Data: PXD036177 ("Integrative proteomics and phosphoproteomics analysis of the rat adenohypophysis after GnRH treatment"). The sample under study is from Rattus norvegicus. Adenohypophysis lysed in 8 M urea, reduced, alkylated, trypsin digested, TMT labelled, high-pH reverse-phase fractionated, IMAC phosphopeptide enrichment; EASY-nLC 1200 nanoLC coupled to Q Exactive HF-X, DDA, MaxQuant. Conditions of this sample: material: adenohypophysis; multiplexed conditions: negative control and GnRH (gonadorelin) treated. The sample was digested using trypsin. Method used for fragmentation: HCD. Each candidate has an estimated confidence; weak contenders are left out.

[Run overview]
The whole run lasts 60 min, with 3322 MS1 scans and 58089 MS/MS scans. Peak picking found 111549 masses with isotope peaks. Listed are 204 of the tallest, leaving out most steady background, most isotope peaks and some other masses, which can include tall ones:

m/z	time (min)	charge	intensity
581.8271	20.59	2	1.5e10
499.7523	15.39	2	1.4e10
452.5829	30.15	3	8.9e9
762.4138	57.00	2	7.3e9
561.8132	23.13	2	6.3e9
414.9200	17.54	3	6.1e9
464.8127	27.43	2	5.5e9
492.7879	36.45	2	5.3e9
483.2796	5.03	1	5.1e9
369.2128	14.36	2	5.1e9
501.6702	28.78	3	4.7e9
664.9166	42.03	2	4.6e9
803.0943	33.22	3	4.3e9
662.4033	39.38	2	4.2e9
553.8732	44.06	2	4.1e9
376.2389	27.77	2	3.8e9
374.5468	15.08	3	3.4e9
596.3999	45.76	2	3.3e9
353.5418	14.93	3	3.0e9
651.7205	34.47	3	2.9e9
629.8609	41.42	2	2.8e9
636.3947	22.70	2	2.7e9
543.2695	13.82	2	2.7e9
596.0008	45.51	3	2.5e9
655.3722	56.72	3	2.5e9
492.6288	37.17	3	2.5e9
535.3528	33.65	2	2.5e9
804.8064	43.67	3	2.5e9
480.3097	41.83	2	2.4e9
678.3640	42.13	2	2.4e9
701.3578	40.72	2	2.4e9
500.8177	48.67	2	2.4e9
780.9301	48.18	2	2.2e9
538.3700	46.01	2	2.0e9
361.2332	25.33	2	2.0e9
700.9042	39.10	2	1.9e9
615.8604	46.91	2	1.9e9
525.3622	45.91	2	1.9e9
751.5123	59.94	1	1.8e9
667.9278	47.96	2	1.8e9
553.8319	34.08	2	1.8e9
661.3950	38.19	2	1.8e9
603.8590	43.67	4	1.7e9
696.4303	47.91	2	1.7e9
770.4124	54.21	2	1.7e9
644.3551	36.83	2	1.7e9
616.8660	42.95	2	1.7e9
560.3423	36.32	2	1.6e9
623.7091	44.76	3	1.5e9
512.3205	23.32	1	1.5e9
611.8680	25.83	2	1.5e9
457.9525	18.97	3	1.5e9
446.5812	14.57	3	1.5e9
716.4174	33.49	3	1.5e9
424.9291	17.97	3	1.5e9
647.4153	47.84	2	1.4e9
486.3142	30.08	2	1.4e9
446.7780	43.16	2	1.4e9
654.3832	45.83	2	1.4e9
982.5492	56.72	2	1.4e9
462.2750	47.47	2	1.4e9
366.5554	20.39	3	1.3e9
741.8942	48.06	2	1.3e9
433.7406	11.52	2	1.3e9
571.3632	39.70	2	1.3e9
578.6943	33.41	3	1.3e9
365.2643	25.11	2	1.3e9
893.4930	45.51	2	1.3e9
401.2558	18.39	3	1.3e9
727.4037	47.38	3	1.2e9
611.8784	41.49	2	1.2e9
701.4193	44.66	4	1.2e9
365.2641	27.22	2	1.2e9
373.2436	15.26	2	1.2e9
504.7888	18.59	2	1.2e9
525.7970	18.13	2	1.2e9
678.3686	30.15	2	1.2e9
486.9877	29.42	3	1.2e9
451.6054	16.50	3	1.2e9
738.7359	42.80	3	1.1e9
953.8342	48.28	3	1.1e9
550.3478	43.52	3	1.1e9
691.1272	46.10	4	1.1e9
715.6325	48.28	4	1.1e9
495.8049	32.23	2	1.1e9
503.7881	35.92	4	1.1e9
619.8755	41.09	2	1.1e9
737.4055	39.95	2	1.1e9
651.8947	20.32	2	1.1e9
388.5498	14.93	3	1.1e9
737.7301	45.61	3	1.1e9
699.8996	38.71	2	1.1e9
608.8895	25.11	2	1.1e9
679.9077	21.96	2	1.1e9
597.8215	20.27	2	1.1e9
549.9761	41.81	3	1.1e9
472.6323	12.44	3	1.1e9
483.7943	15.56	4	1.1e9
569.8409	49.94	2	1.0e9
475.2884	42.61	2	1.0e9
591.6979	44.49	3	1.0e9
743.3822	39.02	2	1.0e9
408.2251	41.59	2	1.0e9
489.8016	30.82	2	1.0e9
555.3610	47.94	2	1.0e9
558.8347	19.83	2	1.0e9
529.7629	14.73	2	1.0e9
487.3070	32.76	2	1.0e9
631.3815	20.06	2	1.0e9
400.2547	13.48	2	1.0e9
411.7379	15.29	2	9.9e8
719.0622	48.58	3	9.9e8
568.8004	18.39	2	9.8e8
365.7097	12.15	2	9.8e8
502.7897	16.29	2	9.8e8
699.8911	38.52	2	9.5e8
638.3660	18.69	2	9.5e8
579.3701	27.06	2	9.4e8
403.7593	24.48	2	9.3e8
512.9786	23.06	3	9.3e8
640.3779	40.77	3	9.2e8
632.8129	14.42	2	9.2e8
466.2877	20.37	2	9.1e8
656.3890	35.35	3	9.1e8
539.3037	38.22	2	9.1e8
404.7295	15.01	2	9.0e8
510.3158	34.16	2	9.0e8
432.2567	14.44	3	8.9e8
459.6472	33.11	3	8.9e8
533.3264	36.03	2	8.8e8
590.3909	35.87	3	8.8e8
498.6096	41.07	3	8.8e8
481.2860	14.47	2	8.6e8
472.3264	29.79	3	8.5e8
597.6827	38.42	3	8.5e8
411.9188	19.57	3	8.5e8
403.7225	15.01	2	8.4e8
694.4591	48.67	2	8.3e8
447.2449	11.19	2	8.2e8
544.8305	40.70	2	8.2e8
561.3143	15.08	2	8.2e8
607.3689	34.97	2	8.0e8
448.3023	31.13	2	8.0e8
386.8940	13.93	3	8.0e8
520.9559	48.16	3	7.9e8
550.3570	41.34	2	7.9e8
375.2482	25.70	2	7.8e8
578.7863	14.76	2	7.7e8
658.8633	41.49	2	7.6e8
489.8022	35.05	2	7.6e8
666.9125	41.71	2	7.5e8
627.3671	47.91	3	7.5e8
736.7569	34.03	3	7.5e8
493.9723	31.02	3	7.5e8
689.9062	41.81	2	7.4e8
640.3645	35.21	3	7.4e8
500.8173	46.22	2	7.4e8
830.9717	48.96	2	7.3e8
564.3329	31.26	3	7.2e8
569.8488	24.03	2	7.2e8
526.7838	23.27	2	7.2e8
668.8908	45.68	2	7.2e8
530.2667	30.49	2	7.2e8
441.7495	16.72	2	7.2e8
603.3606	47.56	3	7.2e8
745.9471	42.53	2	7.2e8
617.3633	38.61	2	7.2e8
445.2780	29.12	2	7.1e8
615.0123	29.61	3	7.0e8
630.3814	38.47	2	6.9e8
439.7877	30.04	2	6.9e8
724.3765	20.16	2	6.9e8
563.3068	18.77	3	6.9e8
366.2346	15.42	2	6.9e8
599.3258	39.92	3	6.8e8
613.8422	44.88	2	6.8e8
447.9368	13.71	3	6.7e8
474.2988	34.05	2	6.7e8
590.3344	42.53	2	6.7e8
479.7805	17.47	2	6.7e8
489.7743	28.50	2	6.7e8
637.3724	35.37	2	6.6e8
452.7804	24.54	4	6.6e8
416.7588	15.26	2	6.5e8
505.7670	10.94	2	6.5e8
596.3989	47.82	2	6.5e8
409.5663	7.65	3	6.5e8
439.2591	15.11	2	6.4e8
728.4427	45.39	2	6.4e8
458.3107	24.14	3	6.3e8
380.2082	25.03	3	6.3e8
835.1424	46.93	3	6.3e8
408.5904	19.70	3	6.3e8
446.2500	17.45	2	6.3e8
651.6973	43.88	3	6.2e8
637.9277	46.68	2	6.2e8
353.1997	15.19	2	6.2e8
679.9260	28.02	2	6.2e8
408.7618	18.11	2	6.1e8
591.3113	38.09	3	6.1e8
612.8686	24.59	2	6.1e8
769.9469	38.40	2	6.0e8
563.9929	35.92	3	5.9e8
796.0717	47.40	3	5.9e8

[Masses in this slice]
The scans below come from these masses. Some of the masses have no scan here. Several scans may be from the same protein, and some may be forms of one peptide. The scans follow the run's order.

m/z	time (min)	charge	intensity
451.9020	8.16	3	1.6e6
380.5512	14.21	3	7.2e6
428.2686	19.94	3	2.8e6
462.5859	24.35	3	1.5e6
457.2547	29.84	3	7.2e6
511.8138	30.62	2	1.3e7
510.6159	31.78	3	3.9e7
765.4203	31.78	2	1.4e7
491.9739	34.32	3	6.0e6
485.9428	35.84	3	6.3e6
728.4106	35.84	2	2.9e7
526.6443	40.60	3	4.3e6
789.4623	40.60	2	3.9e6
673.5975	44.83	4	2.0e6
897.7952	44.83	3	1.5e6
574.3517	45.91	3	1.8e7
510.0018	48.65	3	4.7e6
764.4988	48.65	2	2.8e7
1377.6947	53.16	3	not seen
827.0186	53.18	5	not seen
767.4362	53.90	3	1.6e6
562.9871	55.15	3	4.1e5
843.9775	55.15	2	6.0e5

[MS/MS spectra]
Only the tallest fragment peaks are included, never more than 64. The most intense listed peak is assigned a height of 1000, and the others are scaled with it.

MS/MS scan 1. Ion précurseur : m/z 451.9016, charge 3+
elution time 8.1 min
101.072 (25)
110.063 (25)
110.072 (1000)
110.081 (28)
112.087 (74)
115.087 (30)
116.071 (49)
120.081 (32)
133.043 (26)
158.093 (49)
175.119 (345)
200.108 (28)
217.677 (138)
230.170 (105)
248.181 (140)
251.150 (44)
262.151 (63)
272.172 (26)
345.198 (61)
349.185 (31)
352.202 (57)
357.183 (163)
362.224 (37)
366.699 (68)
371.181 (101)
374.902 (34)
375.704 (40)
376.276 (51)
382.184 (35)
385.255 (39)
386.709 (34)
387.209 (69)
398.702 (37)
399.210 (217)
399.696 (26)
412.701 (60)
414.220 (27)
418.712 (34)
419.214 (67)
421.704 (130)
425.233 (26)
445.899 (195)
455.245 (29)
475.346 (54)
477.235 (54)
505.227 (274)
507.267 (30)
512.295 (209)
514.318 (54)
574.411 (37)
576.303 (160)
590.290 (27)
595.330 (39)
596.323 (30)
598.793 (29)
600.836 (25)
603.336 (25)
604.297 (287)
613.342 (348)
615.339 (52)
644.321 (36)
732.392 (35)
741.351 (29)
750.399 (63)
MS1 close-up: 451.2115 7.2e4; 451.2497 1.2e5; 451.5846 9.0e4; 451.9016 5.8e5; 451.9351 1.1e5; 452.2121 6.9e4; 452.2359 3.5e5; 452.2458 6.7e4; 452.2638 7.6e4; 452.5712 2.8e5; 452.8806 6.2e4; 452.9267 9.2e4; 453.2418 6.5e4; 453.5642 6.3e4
Peak labels: 110.07 is H immonium, 112.09 is R-17 immonium, 133.04 is C(cam) immonium, 158.09 is y1-17, 175.12 is y1, 200.11 is y3^2+, 230.17 is cleaved tag, 251.15 is internal LH, 262.15 is y2, 345.20 is b1, 366.70 is y6-18^2+, 371.18 is b4^2+, 375.70 is y6^2+, 382.18 is y3-17, 399.21 is y3, 412.70 is b5-18^2+, 421.70 is b5^2+, 425.23 is y7^2+, 445.90 is precursor-18^3+, 477.24 is a2, 505.23 is b2, 512.30 is y4, 576.30 is a3, 590.29 is b8^2+, 595.33 is y5-18, 604.30 is b3, 613.34 is y5, 732.39 is y6-18, 741.35 is b4, 750.40 is y6
Candidate peptides:
1. [TMT6plex]-DC[Carbamidomethyl]VHTLHSR, 99%
From: XPC complex subunit, DNA damage recognition and repair factor (Xpc, D4A3D8)

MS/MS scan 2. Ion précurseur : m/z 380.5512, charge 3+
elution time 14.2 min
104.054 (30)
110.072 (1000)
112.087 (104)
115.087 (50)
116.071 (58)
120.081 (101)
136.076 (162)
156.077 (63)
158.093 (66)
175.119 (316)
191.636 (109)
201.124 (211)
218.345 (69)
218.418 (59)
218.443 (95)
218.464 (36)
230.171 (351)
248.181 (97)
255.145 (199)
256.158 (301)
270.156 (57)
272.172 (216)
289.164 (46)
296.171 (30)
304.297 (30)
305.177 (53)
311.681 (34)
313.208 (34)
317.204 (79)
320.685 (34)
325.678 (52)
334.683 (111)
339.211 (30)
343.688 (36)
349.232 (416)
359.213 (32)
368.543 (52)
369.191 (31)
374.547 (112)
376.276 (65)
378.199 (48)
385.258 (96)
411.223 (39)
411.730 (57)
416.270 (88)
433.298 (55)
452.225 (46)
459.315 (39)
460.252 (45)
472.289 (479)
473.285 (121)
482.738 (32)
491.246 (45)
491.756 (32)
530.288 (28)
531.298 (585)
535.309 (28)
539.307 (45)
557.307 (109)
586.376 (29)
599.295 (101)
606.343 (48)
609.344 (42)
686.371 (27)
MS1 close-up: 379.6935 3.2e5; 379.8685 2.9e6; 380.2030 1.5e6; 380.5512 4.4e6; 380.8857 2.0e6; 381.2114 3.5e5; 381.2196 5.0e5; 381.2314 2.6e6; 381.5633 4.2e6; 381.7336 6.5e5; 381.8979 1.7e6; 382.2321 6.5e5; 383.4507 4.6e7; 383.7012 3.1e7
Peak labels: 110.07 is H immonium, 112.09 is R-17 immonium, 158.09 is y1-17, 175.12 is y1, 201.12 is internal SL, 230.17 is cleaved tag, 255.15 is y2-17, 272.17 is y2, 296.17 is y5-18^2+, 305.18 is y5^2+, 317.20 is b1, 325.68 is b4-18^2+, 334.68 is b4^2+, 369.19 is b5-18^2+, 374.55 is precursor-18^3+, 378.20 is b5^2+, 385.26 is y3, 416.27 is b2, 472.29 is y4, 531.30 is b3, 609.34 is y5
Candidate peptides:
1. [TMT6plex]-SVDHSLPR, 99%
From: Supervillin (Svil, A0A8I6GFU3)

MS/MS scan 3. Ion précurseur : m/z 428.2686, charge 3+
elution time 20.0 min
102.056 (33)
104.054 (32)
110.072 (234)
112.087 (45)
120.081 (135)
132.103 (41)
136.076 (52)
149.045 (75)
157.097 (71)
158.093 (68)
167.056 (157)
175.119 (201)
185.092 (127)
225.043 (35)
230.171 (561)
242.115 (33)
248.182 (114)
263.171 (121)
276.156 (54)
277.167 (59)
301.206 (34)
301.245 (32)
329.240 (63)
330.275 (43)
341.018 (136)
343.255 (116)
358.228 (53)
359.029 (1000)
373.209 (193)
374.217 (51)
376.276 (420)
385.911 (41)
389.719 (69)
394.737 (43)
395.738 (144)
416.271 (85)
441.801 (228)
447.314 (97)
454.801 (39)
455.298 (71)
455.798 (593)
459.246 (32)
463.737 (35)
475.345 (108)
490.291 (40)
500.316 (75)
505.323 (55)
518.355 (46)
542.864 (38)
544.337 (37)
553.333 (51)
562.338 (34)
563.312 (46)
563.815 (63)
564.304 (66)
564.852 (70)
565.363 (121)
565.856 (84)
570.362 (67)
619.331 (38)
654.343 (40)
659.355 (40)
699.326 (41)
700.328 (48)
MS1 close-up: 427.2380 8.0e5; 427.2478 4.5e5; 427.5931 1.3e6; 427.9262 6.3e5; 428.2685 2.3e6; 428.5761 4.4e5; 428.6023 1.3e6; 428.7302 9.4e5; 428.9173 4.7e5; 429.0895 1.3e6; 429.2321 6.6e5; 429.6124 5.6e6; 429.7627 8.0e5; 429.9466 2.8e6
Peak labels: 110.07 is H immonium, 132.10 is y1, 230.17 is cleaved tag, 276.16 is y3, 277.17 is b3^2+, 301.25 is a1, 329.24 is b1, 373.21 is y4, 416.27 is b2, 455.80 is b4^2+, 553.33 is b3
Candidate peptides:
1. [TMT6plex]-VSHK[TMT6plex]PSGL, 98%
From: Dual specificity mitogen-activated protein kinase kinase 1 (Map2k1, Q01986)

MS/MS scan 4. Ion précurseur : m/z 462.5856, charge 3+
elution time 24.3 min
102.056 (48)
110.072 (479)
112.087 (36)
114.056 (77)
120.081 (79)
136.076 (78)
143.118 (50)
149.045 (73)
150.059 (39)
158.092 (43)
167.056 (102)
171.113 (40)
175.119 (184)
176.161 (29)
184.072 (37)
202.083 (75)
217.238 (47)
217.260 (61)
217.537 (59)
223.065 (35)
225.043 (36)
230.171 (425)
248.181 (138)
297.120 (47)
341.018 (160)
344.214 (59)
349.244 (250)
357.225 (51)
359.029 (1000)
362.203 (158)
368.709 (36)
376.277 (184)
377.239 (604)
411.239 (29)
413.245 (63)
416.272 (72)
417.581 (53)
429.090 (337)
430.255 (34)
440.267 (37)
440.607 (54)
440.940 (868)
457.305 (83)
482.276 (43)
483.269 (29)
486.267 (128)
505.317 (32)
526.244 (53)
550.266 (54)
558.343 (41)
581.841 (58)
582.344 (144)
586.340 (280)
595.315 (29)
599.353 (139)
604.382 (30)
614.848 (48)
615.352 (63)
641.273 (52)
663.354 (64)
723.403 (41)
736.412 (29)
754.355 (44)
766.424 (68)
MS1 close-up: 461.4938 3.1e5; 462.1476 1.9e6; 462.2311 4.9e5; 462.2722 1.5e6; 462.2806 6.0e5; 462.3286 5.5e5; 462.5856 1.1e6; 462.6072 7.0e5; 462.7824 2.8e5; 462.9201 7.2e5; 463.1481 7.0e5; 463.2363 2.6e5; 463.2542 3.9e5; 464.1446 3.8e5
Peak labels: 102.06 is E immonium, 110.07 is H immonium, 112.09 is R-17 immonium, 158.09 is y1-17, 175.12 is y1, 230.17 is cleaved tag, 344.21 is b1, 357.23 is y3-64, 362.20 is b4^2+, 440.27 is b2-17, 457.31 is b2, 483.27 is b6^2+, 486.27 is y4-64, 550.27 is y4, 558.34 is a3, 586.34 is b3, 599.35 is y5-64, 663.35 is y5, 723.40 is b4, 736.41 is y6-64
Candidate peptides:
1. [TMT6plex]-NLEHLEM[Oxidation]VR, 99%
From: F-box protein 38 (Fbxo38, D3ZIK8)

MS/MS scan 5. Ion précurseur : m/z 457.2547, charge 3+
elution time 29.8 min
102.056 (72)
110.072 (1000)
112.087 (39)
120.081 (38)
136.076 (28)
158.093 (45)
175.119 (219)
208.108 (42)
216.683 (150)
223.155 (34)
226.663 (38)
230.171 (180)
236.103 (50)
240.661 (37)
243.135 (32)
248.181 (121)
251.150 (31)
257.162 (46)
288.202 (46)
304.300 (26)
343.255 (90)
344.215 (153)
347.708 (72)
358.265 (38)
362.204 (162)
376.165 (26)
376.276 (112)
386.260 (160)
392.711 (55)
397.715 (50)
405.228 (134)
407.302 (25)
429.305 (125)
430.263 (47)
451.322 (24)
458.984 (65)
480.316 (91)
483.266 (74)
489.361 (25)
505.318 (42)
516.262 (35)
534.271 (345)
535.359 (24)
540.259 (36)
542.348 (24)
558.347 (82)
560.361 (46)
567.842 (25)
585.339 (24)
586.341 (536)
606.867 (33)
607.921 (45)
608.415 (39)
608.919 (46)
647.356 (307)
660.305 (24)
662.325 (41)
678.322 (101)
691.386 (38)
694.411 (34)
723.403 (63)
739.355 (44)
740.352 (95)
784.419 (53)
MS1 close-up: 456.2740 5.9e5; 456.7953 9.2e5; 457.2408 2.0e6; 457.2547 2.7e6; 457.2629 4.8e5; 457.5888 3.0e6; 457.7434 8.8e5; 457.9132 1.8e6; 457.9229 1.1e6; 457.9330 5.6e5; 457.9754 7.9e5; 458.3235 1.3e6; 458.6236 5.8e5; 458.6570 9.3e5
Relative to scan 4, the neutral mass is about 15.99 Da lighter. The peaks in common include scan 4's b1, b3, b4, b4^2+, b6^2+ and y1. Moved by the same mass: that scan's y4 to 534.27, y5 to 647.36.
Peak labels: 102.06 is E immonium, 110.07 is H immonium, 112.09 is R-17 immonium, 158.09 is y1-17, 175.12 is y1, 223.16 is internal HL-28, 230.17 is cleaved tag, 243.14 is internal LE, 251.15 is internal HL, 257.16 is y2-17, 344.22 is b1, 362.20 is b4^2+, 392.71 is y6^2+, 405.23 is y3, 429.31 is a2, 483.27 is b6^2+, 516.26 is y4-18, 534.27 is y4, 558.35 is a3, 586.34 is b3, 647.36 is y5, 723.40 is b4, 784.42 is y6
Candidate peptides:
1. [TMT6plex]-NLEHLEMVR, 99%
From: F-box protein 38 (Fbxo38, D3ZIK8)

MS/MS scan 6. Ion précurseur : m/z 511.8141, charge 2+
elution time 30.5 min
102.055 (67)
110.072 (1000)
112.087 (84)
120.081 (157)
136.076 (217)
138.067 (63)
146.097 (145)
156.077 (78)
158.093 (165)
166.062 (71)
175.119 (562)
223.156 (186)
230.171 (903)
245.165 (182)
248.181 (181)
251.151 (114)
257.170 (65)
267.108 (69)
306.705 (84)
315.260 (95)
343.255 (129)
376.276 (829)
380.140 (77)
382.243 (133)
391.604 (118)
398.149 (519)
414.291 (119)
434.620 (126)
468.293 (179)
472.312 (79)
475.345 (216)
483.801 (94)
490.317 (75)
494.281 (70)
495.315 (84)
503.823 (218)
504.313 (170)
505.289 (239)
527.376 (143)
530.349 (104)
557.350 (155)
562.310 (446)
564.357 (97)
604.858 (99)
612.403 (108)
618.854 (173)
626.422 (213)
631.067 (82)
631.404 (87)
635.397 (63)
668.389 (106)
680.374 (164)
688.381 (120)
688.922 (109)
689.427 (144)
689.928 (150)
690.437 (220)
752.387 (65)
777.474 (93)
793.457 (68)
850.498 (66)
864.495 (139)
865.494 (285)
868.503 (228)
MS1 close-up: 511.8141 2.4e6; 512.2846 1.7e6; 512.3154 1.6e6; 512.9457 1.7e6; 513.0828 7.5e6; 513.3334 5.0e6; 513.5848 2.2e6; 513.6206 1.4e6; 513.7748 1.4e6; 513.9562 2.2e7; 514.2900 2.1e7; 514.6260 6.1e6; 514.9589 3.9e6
Peak labels: 112.09 is R-17 immonium, 136.08 is Y immonium, 158.09 is y1-17, 175.12 is y1, 230.17 is cleaved tag, 315.26 is a1, 343.26 is b1, 414.29 is b2, 527.38 is b3, 680.37 is y6, 690.44 is b4, 777.47 is b5
Candidate peptides:
1. [TMT6plex]-IAIYSAR, 95%
From: XPC complex subunit, DNA damage recognition and repair factor (Xpc, D4A3D8)

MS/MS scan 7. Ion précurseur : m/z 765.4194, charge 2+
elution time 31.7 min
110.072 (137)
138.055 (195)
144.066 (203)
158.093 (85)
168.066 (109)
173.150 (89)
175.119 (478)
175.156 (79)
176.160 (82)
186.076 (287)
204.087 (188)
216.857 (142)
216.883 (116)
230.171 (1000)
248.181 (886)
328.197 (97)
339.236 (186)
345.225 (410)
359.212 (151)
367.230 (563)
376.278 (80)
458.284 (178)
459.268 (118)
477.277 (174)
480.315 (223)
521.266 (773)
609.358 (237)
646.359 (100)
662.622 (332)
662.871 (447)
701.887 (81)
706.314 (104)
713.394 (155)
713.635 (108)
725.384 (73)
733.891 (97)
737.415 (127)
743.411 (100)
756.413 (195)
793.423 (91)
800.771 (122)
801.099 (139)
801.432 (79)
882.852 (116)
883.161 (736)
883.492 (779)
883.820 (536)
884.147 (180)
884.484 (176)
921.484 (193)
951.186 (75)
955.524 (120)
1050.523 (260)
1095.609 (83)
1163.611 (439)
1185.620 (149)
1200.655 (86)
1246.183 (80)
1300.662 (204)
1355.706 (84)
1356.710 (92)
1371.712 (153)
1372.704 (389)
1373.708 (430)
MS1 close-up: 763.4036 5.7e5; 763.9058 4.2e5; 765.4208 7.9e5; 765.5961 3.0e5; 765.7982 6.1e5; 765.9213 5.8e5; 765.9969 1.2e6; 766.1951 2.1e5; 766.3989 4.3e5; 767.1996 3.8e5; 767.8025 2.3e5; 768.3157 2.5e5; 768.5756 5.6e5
Peak labels: 110.07 is H immonium, 158.09 is y1-17, 175.12 is y1, 230.17 is cleaved tag, 328.20 is y3-17, 339.24 is a1, 345.23 is y3, 367.23 is b1, 480.32 is b2, 609.36 is b3, 646.36 is y6, 737.42 is b4, 756.41 is precursor-18^2+, 793.42 is y7, 884.48 is b5, 921.48 is y8, 955.52 is b6, 1050.52 is y9, 1163.61 is y10, 1185.62 is b8, 1355.71 is b10, 1356.71 is b10 iso1
Candidate peptides:
1. [TMT6plex]-HLEQFATEGLR, 99%
From: Phospholipid-transporting ATPase (Atp8a1, A6JDA0)

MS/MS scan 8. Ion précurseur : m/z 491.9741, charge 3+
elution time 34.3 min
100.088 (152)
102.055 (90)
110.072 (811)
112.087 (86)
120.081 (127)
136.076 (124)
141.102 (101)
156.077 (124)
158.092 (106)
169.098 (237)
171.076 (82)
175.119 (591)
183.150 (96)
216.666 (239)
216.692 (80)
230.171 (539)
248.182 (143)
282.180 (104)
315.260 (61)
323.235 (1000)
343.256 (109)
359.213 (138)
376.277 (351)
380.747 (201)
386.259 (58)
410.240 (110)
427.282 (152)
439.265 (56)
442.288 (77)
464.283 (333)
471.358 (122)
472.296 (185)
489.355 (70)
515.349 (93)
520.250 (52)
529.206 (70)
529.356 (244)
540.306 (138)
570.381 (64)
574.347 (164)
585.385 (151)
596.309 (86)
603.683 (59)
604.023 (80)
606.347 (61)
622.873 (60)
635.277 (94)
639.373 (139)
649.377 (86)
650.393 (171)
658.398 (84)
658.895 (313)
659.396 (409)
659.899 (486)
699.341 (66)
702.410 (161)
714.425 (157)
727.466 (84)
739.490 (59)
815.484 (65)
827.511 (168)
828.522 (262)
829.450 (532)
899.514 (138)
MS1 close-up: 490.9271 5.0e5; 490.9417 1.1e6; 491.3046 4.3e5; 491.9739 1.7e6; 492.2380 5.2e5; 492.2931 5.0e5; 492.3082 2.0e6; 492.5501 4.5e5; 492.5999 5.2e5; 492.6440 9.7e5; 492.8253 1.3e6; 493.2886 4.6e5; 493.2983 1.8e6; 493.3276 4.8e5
Peak labels: 102.06 is E immonium, 112.09 is R-17 immonium, 158.09 is y1-17, 175.12 is y1, 230.17 is cleaved tag, 323.24 is y3^2+, 359.21 is b1, 380.75 is y4^2+, 472.30 is b2, 515.35 is y2-17, 585.39 is b3, 650.39 is b7^2+, 714.43 is b4, 829.45 is b5
Candidate peptides:
1. [TMT6plex]-EIIEDIK[TMT6plex]R, 98%
From: Phospholipid-transporting ATPase (Atp8a1, A6JDA0)

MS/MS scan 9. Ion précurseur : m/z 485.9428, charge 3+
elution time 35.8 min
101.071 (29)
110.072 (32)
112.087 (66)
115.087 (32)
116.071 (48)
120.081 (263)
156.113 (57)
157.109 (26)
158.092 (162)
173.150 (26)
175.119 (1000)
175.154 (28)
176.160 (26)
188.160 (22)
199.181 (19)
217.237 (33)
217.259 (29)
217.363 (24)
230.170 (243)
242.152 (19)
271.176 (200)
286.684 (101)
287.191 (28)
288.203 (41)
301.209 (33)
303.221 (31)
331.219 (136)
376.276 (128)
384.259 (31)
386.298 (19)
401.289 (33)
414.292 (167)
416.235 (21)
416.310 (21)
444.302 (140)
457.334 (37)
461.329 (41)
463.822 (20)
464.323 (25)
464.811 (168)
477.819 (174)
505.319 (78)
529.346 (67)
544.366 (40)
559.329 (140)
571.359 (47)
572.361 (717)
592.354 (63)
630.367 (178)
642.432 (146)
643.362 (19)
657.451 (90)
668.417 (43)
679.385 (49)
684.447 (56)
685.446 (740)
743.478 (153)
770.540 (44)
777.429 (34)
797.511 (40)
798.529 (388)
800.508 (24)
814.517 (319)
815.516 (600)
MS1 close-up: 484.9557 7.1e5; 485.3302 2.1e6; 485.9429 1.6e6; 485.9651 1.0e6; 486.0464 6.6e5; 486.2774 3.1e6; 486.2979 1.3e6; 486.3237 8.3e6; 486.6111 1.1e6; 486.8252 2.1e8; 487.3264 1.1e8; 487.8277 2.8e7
Peak labels: 120.08 is F immonium, 230.17 is cleaved tag, 303.22 is a1, 331.22 is b1, 376.28 is y1, 416.31 is a2, 444.30 is b2, 505.32 is y2, 559.33 is b3, 592.35 is y3, 630.37 is b4, 679.39 is y4, 777.43 is b5
Candidate peptides:
1. [TMT6plex]-TLDAFSSEK[TMT6plex], 99%
From: Serine/threonine-protein phosphatase CPPED1 (Cpped1, Q66H71)

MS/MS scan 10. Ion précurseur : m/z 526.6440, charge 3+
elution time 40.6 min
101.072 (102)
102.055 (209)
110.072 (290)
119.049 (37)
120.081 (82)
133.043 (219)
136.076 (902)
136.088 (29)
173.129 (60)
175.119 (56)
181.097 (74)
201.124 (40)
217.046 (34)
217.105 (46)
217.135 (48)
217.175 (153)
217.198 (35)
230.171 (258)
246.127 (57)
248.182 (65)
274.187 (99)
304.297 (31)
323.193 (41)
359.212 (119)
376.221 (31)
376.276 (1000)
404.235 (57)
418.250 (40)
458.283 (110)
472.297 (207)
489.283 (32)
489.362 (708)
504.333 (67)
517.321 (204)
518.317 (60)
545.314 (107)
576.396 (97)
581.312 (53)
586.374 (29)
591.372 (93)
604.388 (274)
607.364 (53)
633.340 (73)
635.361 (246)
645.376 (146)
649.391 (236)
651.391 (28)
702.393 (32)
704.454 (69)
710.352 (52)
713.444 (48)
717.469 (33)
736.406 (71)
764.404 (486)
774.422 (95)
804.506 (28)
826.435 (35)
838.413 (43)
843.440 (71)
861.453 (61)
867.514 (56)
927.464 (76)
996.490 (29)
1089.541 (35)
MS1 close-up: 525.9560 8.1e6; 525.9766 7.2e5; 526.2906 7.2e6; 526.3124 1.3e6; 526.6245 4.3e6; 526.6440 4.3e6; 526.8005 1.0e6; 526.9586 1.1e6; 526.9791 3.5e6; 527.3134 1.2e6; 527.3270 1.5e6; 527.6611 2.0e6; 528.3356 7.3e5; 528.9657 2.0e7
Peak labels: 101.07 is Q immonium, 102.06 is E immonium, 230.17 is cleaved tag, 376.28 is y1, 404.24 is b2, 489.36 is y2, 517.32 is b3, 586.37 is y3-18, 604.39 is y3, 645.38 is b4, 717.47 is y4, 774.42 is b5, 804.51 is y5, 843.44 is b6-18, 861.45 is b6
Candidate peptides:
1. [TMT6plex]-SSLQESLDLK[TMT6plex], 99%
From: Supervillin (Svil, A0A8I6GFU3)
Probably co-isolated: [TMT6plex]-ELYEYC[Carbamidomethyl]IK[TMT6plex] (3+, m/z 525.96): 472.30 is b2, 635.36 is b3, 649.39 is y3, 764.40 is b4, 927.46 is b5

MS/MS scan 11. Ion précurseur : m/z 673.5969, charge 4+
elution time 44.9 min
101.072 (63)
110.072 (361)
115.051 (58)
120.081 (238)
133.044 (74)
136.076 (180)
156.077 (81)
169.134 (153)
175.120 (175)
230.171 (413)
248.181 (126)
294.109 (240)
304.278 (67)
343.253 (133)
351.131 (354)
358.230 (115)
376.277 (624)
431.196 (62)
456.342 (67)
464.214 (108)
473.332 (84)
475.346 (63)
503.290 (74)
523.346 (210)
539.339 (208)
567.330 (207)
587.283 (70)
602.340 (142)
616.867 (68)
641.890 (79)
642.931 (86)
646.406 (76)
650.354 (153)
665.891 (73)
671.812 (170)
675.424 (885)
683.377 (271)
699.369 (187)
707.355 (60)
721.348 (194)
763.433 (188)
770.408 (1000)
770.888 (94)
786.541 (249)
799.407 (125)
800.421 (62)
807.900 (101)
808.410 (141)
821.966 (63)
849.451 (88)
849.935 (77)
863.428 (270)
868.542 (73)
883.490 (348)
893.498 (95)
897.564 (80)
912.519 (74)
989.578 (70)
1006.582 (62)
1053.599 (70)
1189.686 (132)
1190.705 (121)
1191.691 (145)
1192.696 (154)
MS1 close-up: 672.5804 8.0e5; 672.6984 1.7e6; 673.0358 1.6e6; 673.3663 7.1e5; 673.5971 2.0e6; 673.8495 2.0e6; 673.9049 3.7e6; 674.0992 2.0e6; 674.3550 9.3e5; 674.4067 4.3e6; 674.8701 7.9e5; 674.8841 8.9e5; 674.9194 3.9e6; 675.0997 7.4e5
Peak labels: 101.07 is Q immonium, 110.07 is H immonium, 133.04 is C(cam) immonium, 136.08 is Y immonium, 230.17 is cleaved tag, 376.28 is y1, 539.34 is y2, 671.81 is b9^2+, 699.37 is y3, 721.35 is b10^2+, 770.41 is y4, 770.89 is b11^2+, 799.41 is b12^2+, 821.97 is y13^2+, 863.43 is b13^2+
Candidate peptides:
1. [TMT6plex]-WVC[Carbamidomethyl]VDC[Carbamidomethyl]VHGVVGQPVAC[Carbamidomethyl]YK[TMT6plex], 99%
From: XPC complex subunit, DNA damage recognition and repair factor (Xpc, D4A3D8)

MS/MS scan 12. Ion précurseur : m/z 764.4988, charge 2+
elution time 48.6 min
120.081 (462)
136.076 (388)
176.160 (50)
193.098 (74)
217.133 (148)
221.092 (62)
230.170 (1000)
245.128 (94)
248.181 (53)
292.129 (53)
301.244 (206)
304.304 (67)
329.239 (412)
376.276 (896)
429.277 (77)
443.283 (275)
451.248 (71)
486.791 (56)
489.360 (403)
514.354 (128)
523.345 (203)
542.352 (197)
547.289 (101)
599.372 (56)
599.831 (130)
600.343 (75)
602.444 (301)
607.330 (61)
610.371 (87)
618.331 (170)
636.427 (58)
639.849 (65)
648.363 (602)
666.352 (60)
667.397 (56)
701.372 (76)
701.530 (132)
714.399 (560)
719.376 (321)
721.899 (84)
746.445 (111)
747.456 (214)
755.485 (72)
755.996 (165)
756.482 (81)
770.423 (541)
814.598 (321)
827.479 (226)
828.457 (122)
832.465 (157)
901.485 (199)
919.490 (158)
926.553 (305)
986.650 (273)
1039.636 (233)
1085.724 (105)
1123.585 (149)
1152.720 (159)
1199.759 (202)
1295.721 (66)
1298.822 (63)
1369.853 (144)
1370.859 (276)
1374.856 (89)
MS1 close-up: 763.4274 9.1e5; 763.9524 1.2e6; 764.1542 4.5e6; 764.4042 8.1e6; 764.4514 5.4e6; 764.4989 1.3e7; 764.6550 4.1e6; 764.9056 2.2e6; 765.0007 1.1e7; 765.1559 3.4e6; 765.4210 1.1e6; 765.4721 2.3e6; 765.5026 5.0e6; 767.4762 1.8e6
Peak labels: 230.17 is cleaved tag, 301.24 is a1, 329.24 is b1, 376.28 is y1, 443.28 is b2, 489.36 is y2, 514.35 is a3, 542.35 is b3, 599.37 is b4, 602.44 is y3, 714.40 is b5, 755.49 is precursor-18^2+, 814.60 is y5, 827.48 is b6, 926.55 is b7, 986.65 is y7, 1039.64 is b8, 1085.72 is y8, 1152.72 is b9, 1199.76 is y9
Candidate peptides:
1. [TMT6plex]-VNVGDIVIIK[TMT6plex], 99%
From: Phospholipid-transporting ATPase (Atp8a1, A6JDA0)
Probably co-isolated: [TMT6plex]-STEATLSFGYLDPFPPEDRPEVK[TMT6plex] (4+, m/z 764.15): 547.29 is b3, 618.33 is b4, 719.38 is b5, 832.47 is b6, 919.49 is b7, 1123.59 is b9, 1295.72 is y9

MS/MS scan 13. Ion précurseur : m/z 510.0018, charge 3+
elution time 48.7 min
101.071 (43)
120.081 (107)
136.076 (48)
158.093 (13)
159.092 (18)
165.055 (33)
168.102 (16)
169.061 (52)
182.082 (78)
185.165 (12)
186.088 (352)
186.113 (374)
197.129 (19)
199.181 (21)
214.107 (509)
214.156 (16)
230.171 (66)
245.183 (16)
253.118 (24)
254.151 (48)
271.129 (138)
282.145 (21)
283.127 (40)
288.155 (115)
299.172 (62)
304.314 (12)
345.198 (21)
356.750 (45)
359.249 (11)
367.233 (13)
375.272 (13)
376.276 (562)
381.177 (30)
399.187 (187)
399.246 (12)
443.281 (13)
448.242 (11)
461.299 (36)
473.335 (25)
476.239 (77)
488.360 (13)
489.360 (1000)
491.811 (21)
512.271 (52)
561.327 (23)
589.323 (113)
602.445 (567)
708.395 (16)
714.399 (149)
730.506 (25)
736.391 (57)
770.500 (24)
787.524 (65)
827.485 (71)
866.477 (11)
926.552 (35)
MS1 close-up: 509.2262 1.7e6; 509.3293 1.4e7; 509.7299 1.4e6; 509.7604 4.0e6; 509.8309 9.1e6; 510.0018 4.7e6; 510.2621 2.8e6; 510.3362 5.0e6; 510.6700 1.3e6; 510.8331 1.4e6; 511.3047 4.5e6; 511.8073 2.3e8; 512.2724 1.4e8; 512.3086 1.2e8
Same neutral mass as scan 12, at another charge and at about the same time. Shared peaks include scan 12's b2, b5, b6, b7, y1, y2 and y3.
Peak labels: 230.17 is cleaved tag, 245.18 is y2^2+, 359.25 is y1-17, 376.28 is y1, 443.28 is b2, 489.36 is y2, 602.45 is y3, 714.40 is b5, 827.49 is b6, 926.55 is b7
Candidate peptides:
1. [TMT6plex]-VNVGDIVIIK[TMT6plex], 99%
From: Phospholipid-transporting ATPase (Atp8a1, A6JDA0)

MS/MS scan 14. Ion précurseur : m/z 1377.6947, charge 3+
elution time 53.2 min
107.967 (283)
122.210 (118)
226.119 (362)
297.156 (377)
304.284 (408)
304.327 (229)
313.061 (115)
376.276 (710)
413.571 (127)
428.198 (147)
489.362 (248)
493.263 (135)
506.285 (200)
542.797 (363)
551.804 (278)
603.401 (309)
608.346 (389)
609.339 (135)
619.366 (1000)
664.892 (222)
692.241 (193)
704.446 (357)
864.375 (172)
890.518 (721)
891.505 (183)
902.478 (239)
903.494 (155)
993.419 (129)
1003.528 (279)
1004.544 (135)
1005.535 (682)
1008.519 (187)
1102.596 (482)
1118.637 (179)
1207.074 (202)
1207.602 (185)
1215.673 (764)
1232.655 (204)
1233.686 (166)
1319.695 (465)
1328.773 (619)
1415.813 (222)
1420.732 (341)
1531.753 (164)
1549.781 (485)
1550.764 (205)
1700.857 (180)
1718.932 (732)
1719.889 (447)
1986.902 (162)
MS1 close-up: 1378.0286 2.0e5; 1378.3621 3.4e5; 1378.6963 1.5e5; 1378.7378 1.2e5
Peak labels: 226.12 is internal PQ, 297.16 is internal PQA, 376.28 is y1, 428.20 is internal PQAM, 489.36 is y2, 506.29 is b2, 603.40 is y3, 619.37 is b3, 704.45 is y4, 890.52 is y6, 902.48 is b6, 1003.53 is b7, 1005.54 is y7, 1102.60 is b8, 1118.64 is y8, 1207.07 is y19^2+, 1215.67 is b9, 1232.66 is y9, 1319.70 is y10, 1328.77 is b10, 1415.81 is b11, 1420.73 is y11, 1531.75 is y12-18, 1549.78 is y12, 1718.93 is b14
Candidate peptides:
1. [TMT6plex]-EFIPADTVLLSSSEPQAMC[Carbamidomethyl]YIETSNLDGETNLK[TMT6plex], 99%
From: Phospholipid-transporting ATPase (Atp8a1, A6JDA0)

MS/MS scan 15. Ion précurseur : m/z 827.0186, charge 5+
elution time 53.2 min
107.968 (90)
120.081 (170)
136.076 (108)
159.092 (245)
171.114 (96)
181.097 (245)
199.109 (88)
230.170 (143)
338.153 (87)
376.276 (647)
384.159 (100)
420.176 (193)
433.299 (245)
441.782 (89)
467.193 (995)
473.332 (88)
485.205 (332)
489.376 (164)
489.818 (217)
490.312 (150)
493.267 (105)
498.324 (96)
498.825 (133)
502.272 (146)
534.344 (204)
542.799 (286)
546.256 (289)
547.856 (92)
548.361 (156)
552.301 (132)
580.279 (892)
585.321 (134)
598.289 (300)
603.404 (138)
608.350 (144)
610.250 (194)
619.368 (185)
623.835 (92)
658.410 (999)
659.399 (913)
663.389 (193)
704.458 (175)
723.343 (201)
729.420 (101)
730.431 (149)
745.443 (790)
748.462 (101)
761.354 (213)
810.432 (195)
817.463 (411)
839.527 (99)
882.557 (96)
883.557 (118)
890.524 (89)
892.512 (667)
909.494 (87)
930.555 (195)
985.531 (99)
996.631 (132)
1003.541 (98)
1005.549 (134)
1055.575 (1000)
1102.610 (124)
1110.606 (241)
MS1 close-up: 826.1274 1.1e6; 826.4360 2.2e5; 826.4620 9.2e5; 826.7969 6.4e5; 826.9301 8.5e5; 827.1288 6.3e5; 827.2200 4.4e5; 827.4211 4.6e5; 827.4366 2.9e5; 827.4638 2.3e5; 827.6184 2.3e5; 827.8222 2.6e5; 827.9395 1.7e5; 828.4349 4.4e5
The same neutral mass as scan 14, in a different charge state and at about the same time. Shared peaks include scan 14's b3, b7, b8, y1, y3, y4, y6 and y7.
Peak labels: 120.08 is F immonium, 136.08 is Y immonium, 230.17 is cleaved tag, 376.28 is y1, 603.40 is y3, 619.37 is b3, 704.46 is y4, 890.52 is y6, 985.53 is b7-18, 1003.54 is b7, 1005.55 is y7, 1102.61 is b8
Candidate peptides:
1. [TMT6plex]-EFIPADTVLLSSSEPQAMC[Carbamidomethyl]YIETSNLDGETNLK[TMT6plex], 90%
From: Phospholipid-transporting ATPase (Atp8a1, A6JDA0)
Probably co-isolated: [TMT6plex]-VLPLETLVTDAGEVM[Oxidation]ETGK[TMT6plex] (3+, m/z 826.13): 433.30 is y2, 663.39 is y4, 810.43 is y5, 882.56 is b6, 909.49 is y6

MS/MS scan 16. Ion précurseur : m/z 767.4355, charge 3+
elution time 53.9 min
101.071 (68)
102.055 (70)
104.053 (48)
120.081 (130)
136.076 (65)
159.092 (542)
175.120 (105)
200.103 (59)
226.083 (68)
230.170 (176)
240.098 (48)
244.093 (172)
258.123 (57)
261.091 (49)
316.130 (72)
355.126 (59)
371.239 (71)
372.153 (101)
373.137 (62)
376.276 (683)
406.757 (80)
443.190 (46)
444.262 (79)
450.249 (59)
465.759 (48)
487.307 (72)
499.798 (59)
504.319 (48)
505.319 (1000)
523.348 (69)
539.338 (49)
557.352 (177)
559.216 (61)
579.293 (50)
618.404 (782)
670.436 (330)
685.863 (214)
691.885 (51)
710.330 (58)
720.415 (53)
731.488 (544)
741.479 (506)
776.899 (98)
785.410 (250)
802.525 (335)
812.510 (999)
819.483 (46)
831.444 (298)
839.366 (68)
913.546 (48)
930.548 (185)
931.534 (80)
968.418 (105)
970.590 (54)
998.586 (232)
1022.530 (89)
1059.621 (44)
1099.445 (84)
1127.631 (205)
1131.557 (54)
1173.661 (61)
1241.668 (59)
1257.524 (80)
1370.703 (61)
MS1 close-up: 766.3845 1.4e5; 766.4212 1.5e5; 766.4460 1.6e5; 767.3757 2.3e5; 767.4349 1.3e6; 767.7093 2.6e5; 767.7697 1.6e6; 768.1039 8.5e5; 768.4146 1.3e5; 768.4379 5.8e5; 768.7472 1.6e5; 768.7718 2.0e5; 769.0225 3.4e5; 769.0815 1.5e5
Peak labels: 101.07 is Q immonium, 102.06 is E immonium, 159.09 is W immonium, 200.10 is internal QA, 226.08 is internal EN-18, 230.17 is cleaved tag, 244.09 is internal EN, 258.12 is internal AW, 316.13 is internal WE, 355.13 is internal ENE-18, 372.15 is internal NEQ, 373.14 is internal ENE, 376.28 is y1, 443.19 is internal NEQA, 444.26 is b2, 487.31 is y2-18, 505.32 is y2, 539.34 is b3-18, 557.35 is b3, 559.22 is internal WENE, 618.40 is y3, 670.44 is b4, 731.49 is y4, 741.48 is b5, 802.53 is y5, 812.51 is b6, 913.55 is y6-17, 970.59 is a7, 998.59 is b7, 1059.62 is y7, 1127.63 is b8, 1173.66 is y8, 1241.67 is b9, 1370.70 is b10
Candidate peptides:
1. [TMT6plex]-DVLLAAWENEQALIEK[TMT6plex], 99%
From: XPC complex subunit, DNA damage recognition and repair factor (Xpc, D4A3D8)
Probably co-isolated: [TMT6plex]-TLNASDVLSAMEEMEFQR (3+, m/z 767.38): 175.12 is y1, 450.25 is y3, 579.29 is y4, 710.33 is y5, 831.44 is b6, 968.42 is y7, 1257.52 is y10

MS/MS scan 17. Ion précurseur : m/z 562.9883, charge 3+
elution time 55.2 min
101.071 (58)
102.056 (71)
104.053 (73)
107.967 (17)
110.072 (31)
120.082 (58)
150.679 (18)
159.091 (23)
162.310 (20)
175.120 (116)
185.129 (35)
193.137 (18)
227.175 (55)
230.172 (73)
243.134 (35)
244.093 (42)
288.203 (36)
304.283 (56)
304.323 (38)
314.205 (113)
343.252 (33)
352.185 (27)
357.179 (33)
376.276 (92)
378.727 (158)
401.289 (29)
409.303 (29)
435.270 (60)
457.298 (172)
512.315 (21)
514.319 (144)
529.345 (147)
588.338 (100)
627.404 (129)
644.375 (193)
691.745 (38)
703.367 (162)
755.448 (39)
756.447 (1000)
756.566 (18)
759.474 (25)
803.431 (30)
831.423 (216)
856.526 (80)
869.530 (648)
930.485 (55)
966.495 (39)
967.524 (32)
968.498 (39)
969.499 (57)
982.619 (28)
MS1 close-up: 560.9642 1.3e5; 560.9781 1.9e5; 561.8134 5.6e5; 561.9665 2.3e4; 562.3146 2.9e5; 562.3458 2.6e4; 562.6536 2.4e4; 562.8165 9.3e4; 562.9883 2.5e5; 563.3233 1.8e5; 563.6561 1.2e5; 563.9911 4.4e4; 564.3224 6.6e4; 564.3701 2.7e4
Peak labels: 101.07 is Q immonium, 104.05 is M immonium, 175.12 is y1, 230.17 is cleaved tag, 288.20 is y2, 343.25 is b1, 357.18 is internal LDQ, 401.29 is y3, 457.30 is b2, 512.32 is y4-17, 529.35 is y4, 588.34 is b3, 644.38 is y5, 703.37 is b4, 803.43 is a5, 831.42 is b5, 856.53 is y7, 930.49 is b6
Candidate peptides:
1. [TMT6plex]-LNMDQVLDQILR, 99%
From: F-box protein 38 (Fbxo38, D3ZIK8)

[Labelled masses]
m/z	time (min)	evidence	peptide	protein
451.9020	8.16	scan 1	[TMT6plex]-DC[Carbamidomethyl]VHTLHSR	Xpc
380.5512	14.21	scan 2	[TMT6plex]-SVDHSLPR	Svil
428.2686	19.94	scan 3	[TMT6plex]-VSHK[TMT6plex]PSGL	Map2k1
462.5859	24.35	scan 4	[TMT6plex]-NLEHLEM[Oxidation]VR	Fbxo38
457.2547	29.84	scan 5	[TMT6plex]-NLEHLEMVR	Fbxo38
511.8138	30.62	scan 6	[TMT6plex]-IAIYSAR	Xpc
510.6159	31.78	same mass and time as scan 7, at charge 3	[TMT6plex]-HLEQFATEGLR	Atp8a1
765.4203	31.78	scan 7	[TMT6plex]-HLEQFATEGLR	Atp8a1
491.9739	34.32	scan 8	[TMT6plex]-EIIEDIK[TMT6plex]R	Atp8a1
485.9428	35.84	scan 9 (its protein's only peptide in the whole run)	[TMT6plex]-TLDAFSSEK[TMT6plex]	Cpped1 (rests on one peptide)
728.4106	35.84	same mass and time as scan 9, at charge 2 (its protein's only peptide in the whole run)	[TMT6plex]-TLDAFSSEK[TMT6plex]	Cpped1 (rests on one peptide)
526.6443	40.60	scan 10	[TMT6plex]-SSLQESLDLK[TMT6plex]	Svil
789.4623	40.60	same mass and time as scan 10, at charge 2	[TMT6plex]-SSLQESLDLK[TMT6plex]	Svil
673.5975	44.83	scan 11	[TMT6plex]-WVC[Carbamidomethyl]VDC[Carbamidomethyl]VHGVVGQPVAC[Carbamidomethyl]YK[TMT6plex]	Xpc
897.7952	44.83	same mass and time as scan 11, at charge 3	[TMT6plex]-WVC[Carbamidomethyl]VDC[Carbamidomethyl]VHGVVGQPVAC[Carbamidomethyl]YK[TMT6plex]	Xpc
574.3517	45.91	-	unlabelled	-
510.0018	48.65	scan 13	[TMT6plex]-VNVGDIVIIK[TMT6plex]	Atp8a1
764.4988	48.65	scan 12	[TMT6plex]-VNVGDIVIIK[TMT6plex]	Atp8a1
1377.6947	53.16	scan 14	[TMT6plex]-EFIPADTVLLSSSEPQAMC[Carbamidomethyl]YIETSNLDGETNLK[TMT6plex]	Atp8a1
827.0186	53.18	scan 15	[TMT6plex]-EFIPADTVLLSSSEPQAMC[Carbamidomethyl]YIETSNLDGETNLK[TMT6plex]	Atp8a1
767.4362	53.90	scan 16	[TMT6plex]-DVLLAAWENEQALIEK[TMT6plex]	Xpc
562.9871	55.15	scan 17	[TMT6plex]-LNMDQVLDQILR	Fbxo38
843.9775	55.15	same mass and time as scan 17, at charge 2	[TMT6plex]-LNMDQVLDQILR	Fbxo38

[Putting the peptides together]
- Scans 1, 6, 11 and 16: 4 peptides of XPC complex subunit, DNA damage recognition and repair factor (Xpc, D4A3D8). These scans cover residues 371-377, 623-641, 760-768 and 900-915 of its 1020 residues.
- Scans 2 and 10: 2 peptides of Supervillin (Svil, A0A8I6GFU3). These scans cover residues 1065-1074 and 1352-1359 of its 2252 residues.
- Scans 4, 5 and 17: 2 peptides of F-box protein 38 (Fbxo38, D3ZIK8). These scans cover residues 263-271 and 983-994 of its 1190 residues.
- Scans 7, 8, 12, 13, 14 and 15: 4 peptides of Phospholipid-transporting ATPase (Atp8a1, A6JDA0). These scans cover residues 116-123, 151-160, 163-195 and 580-590 of its 1088 residues.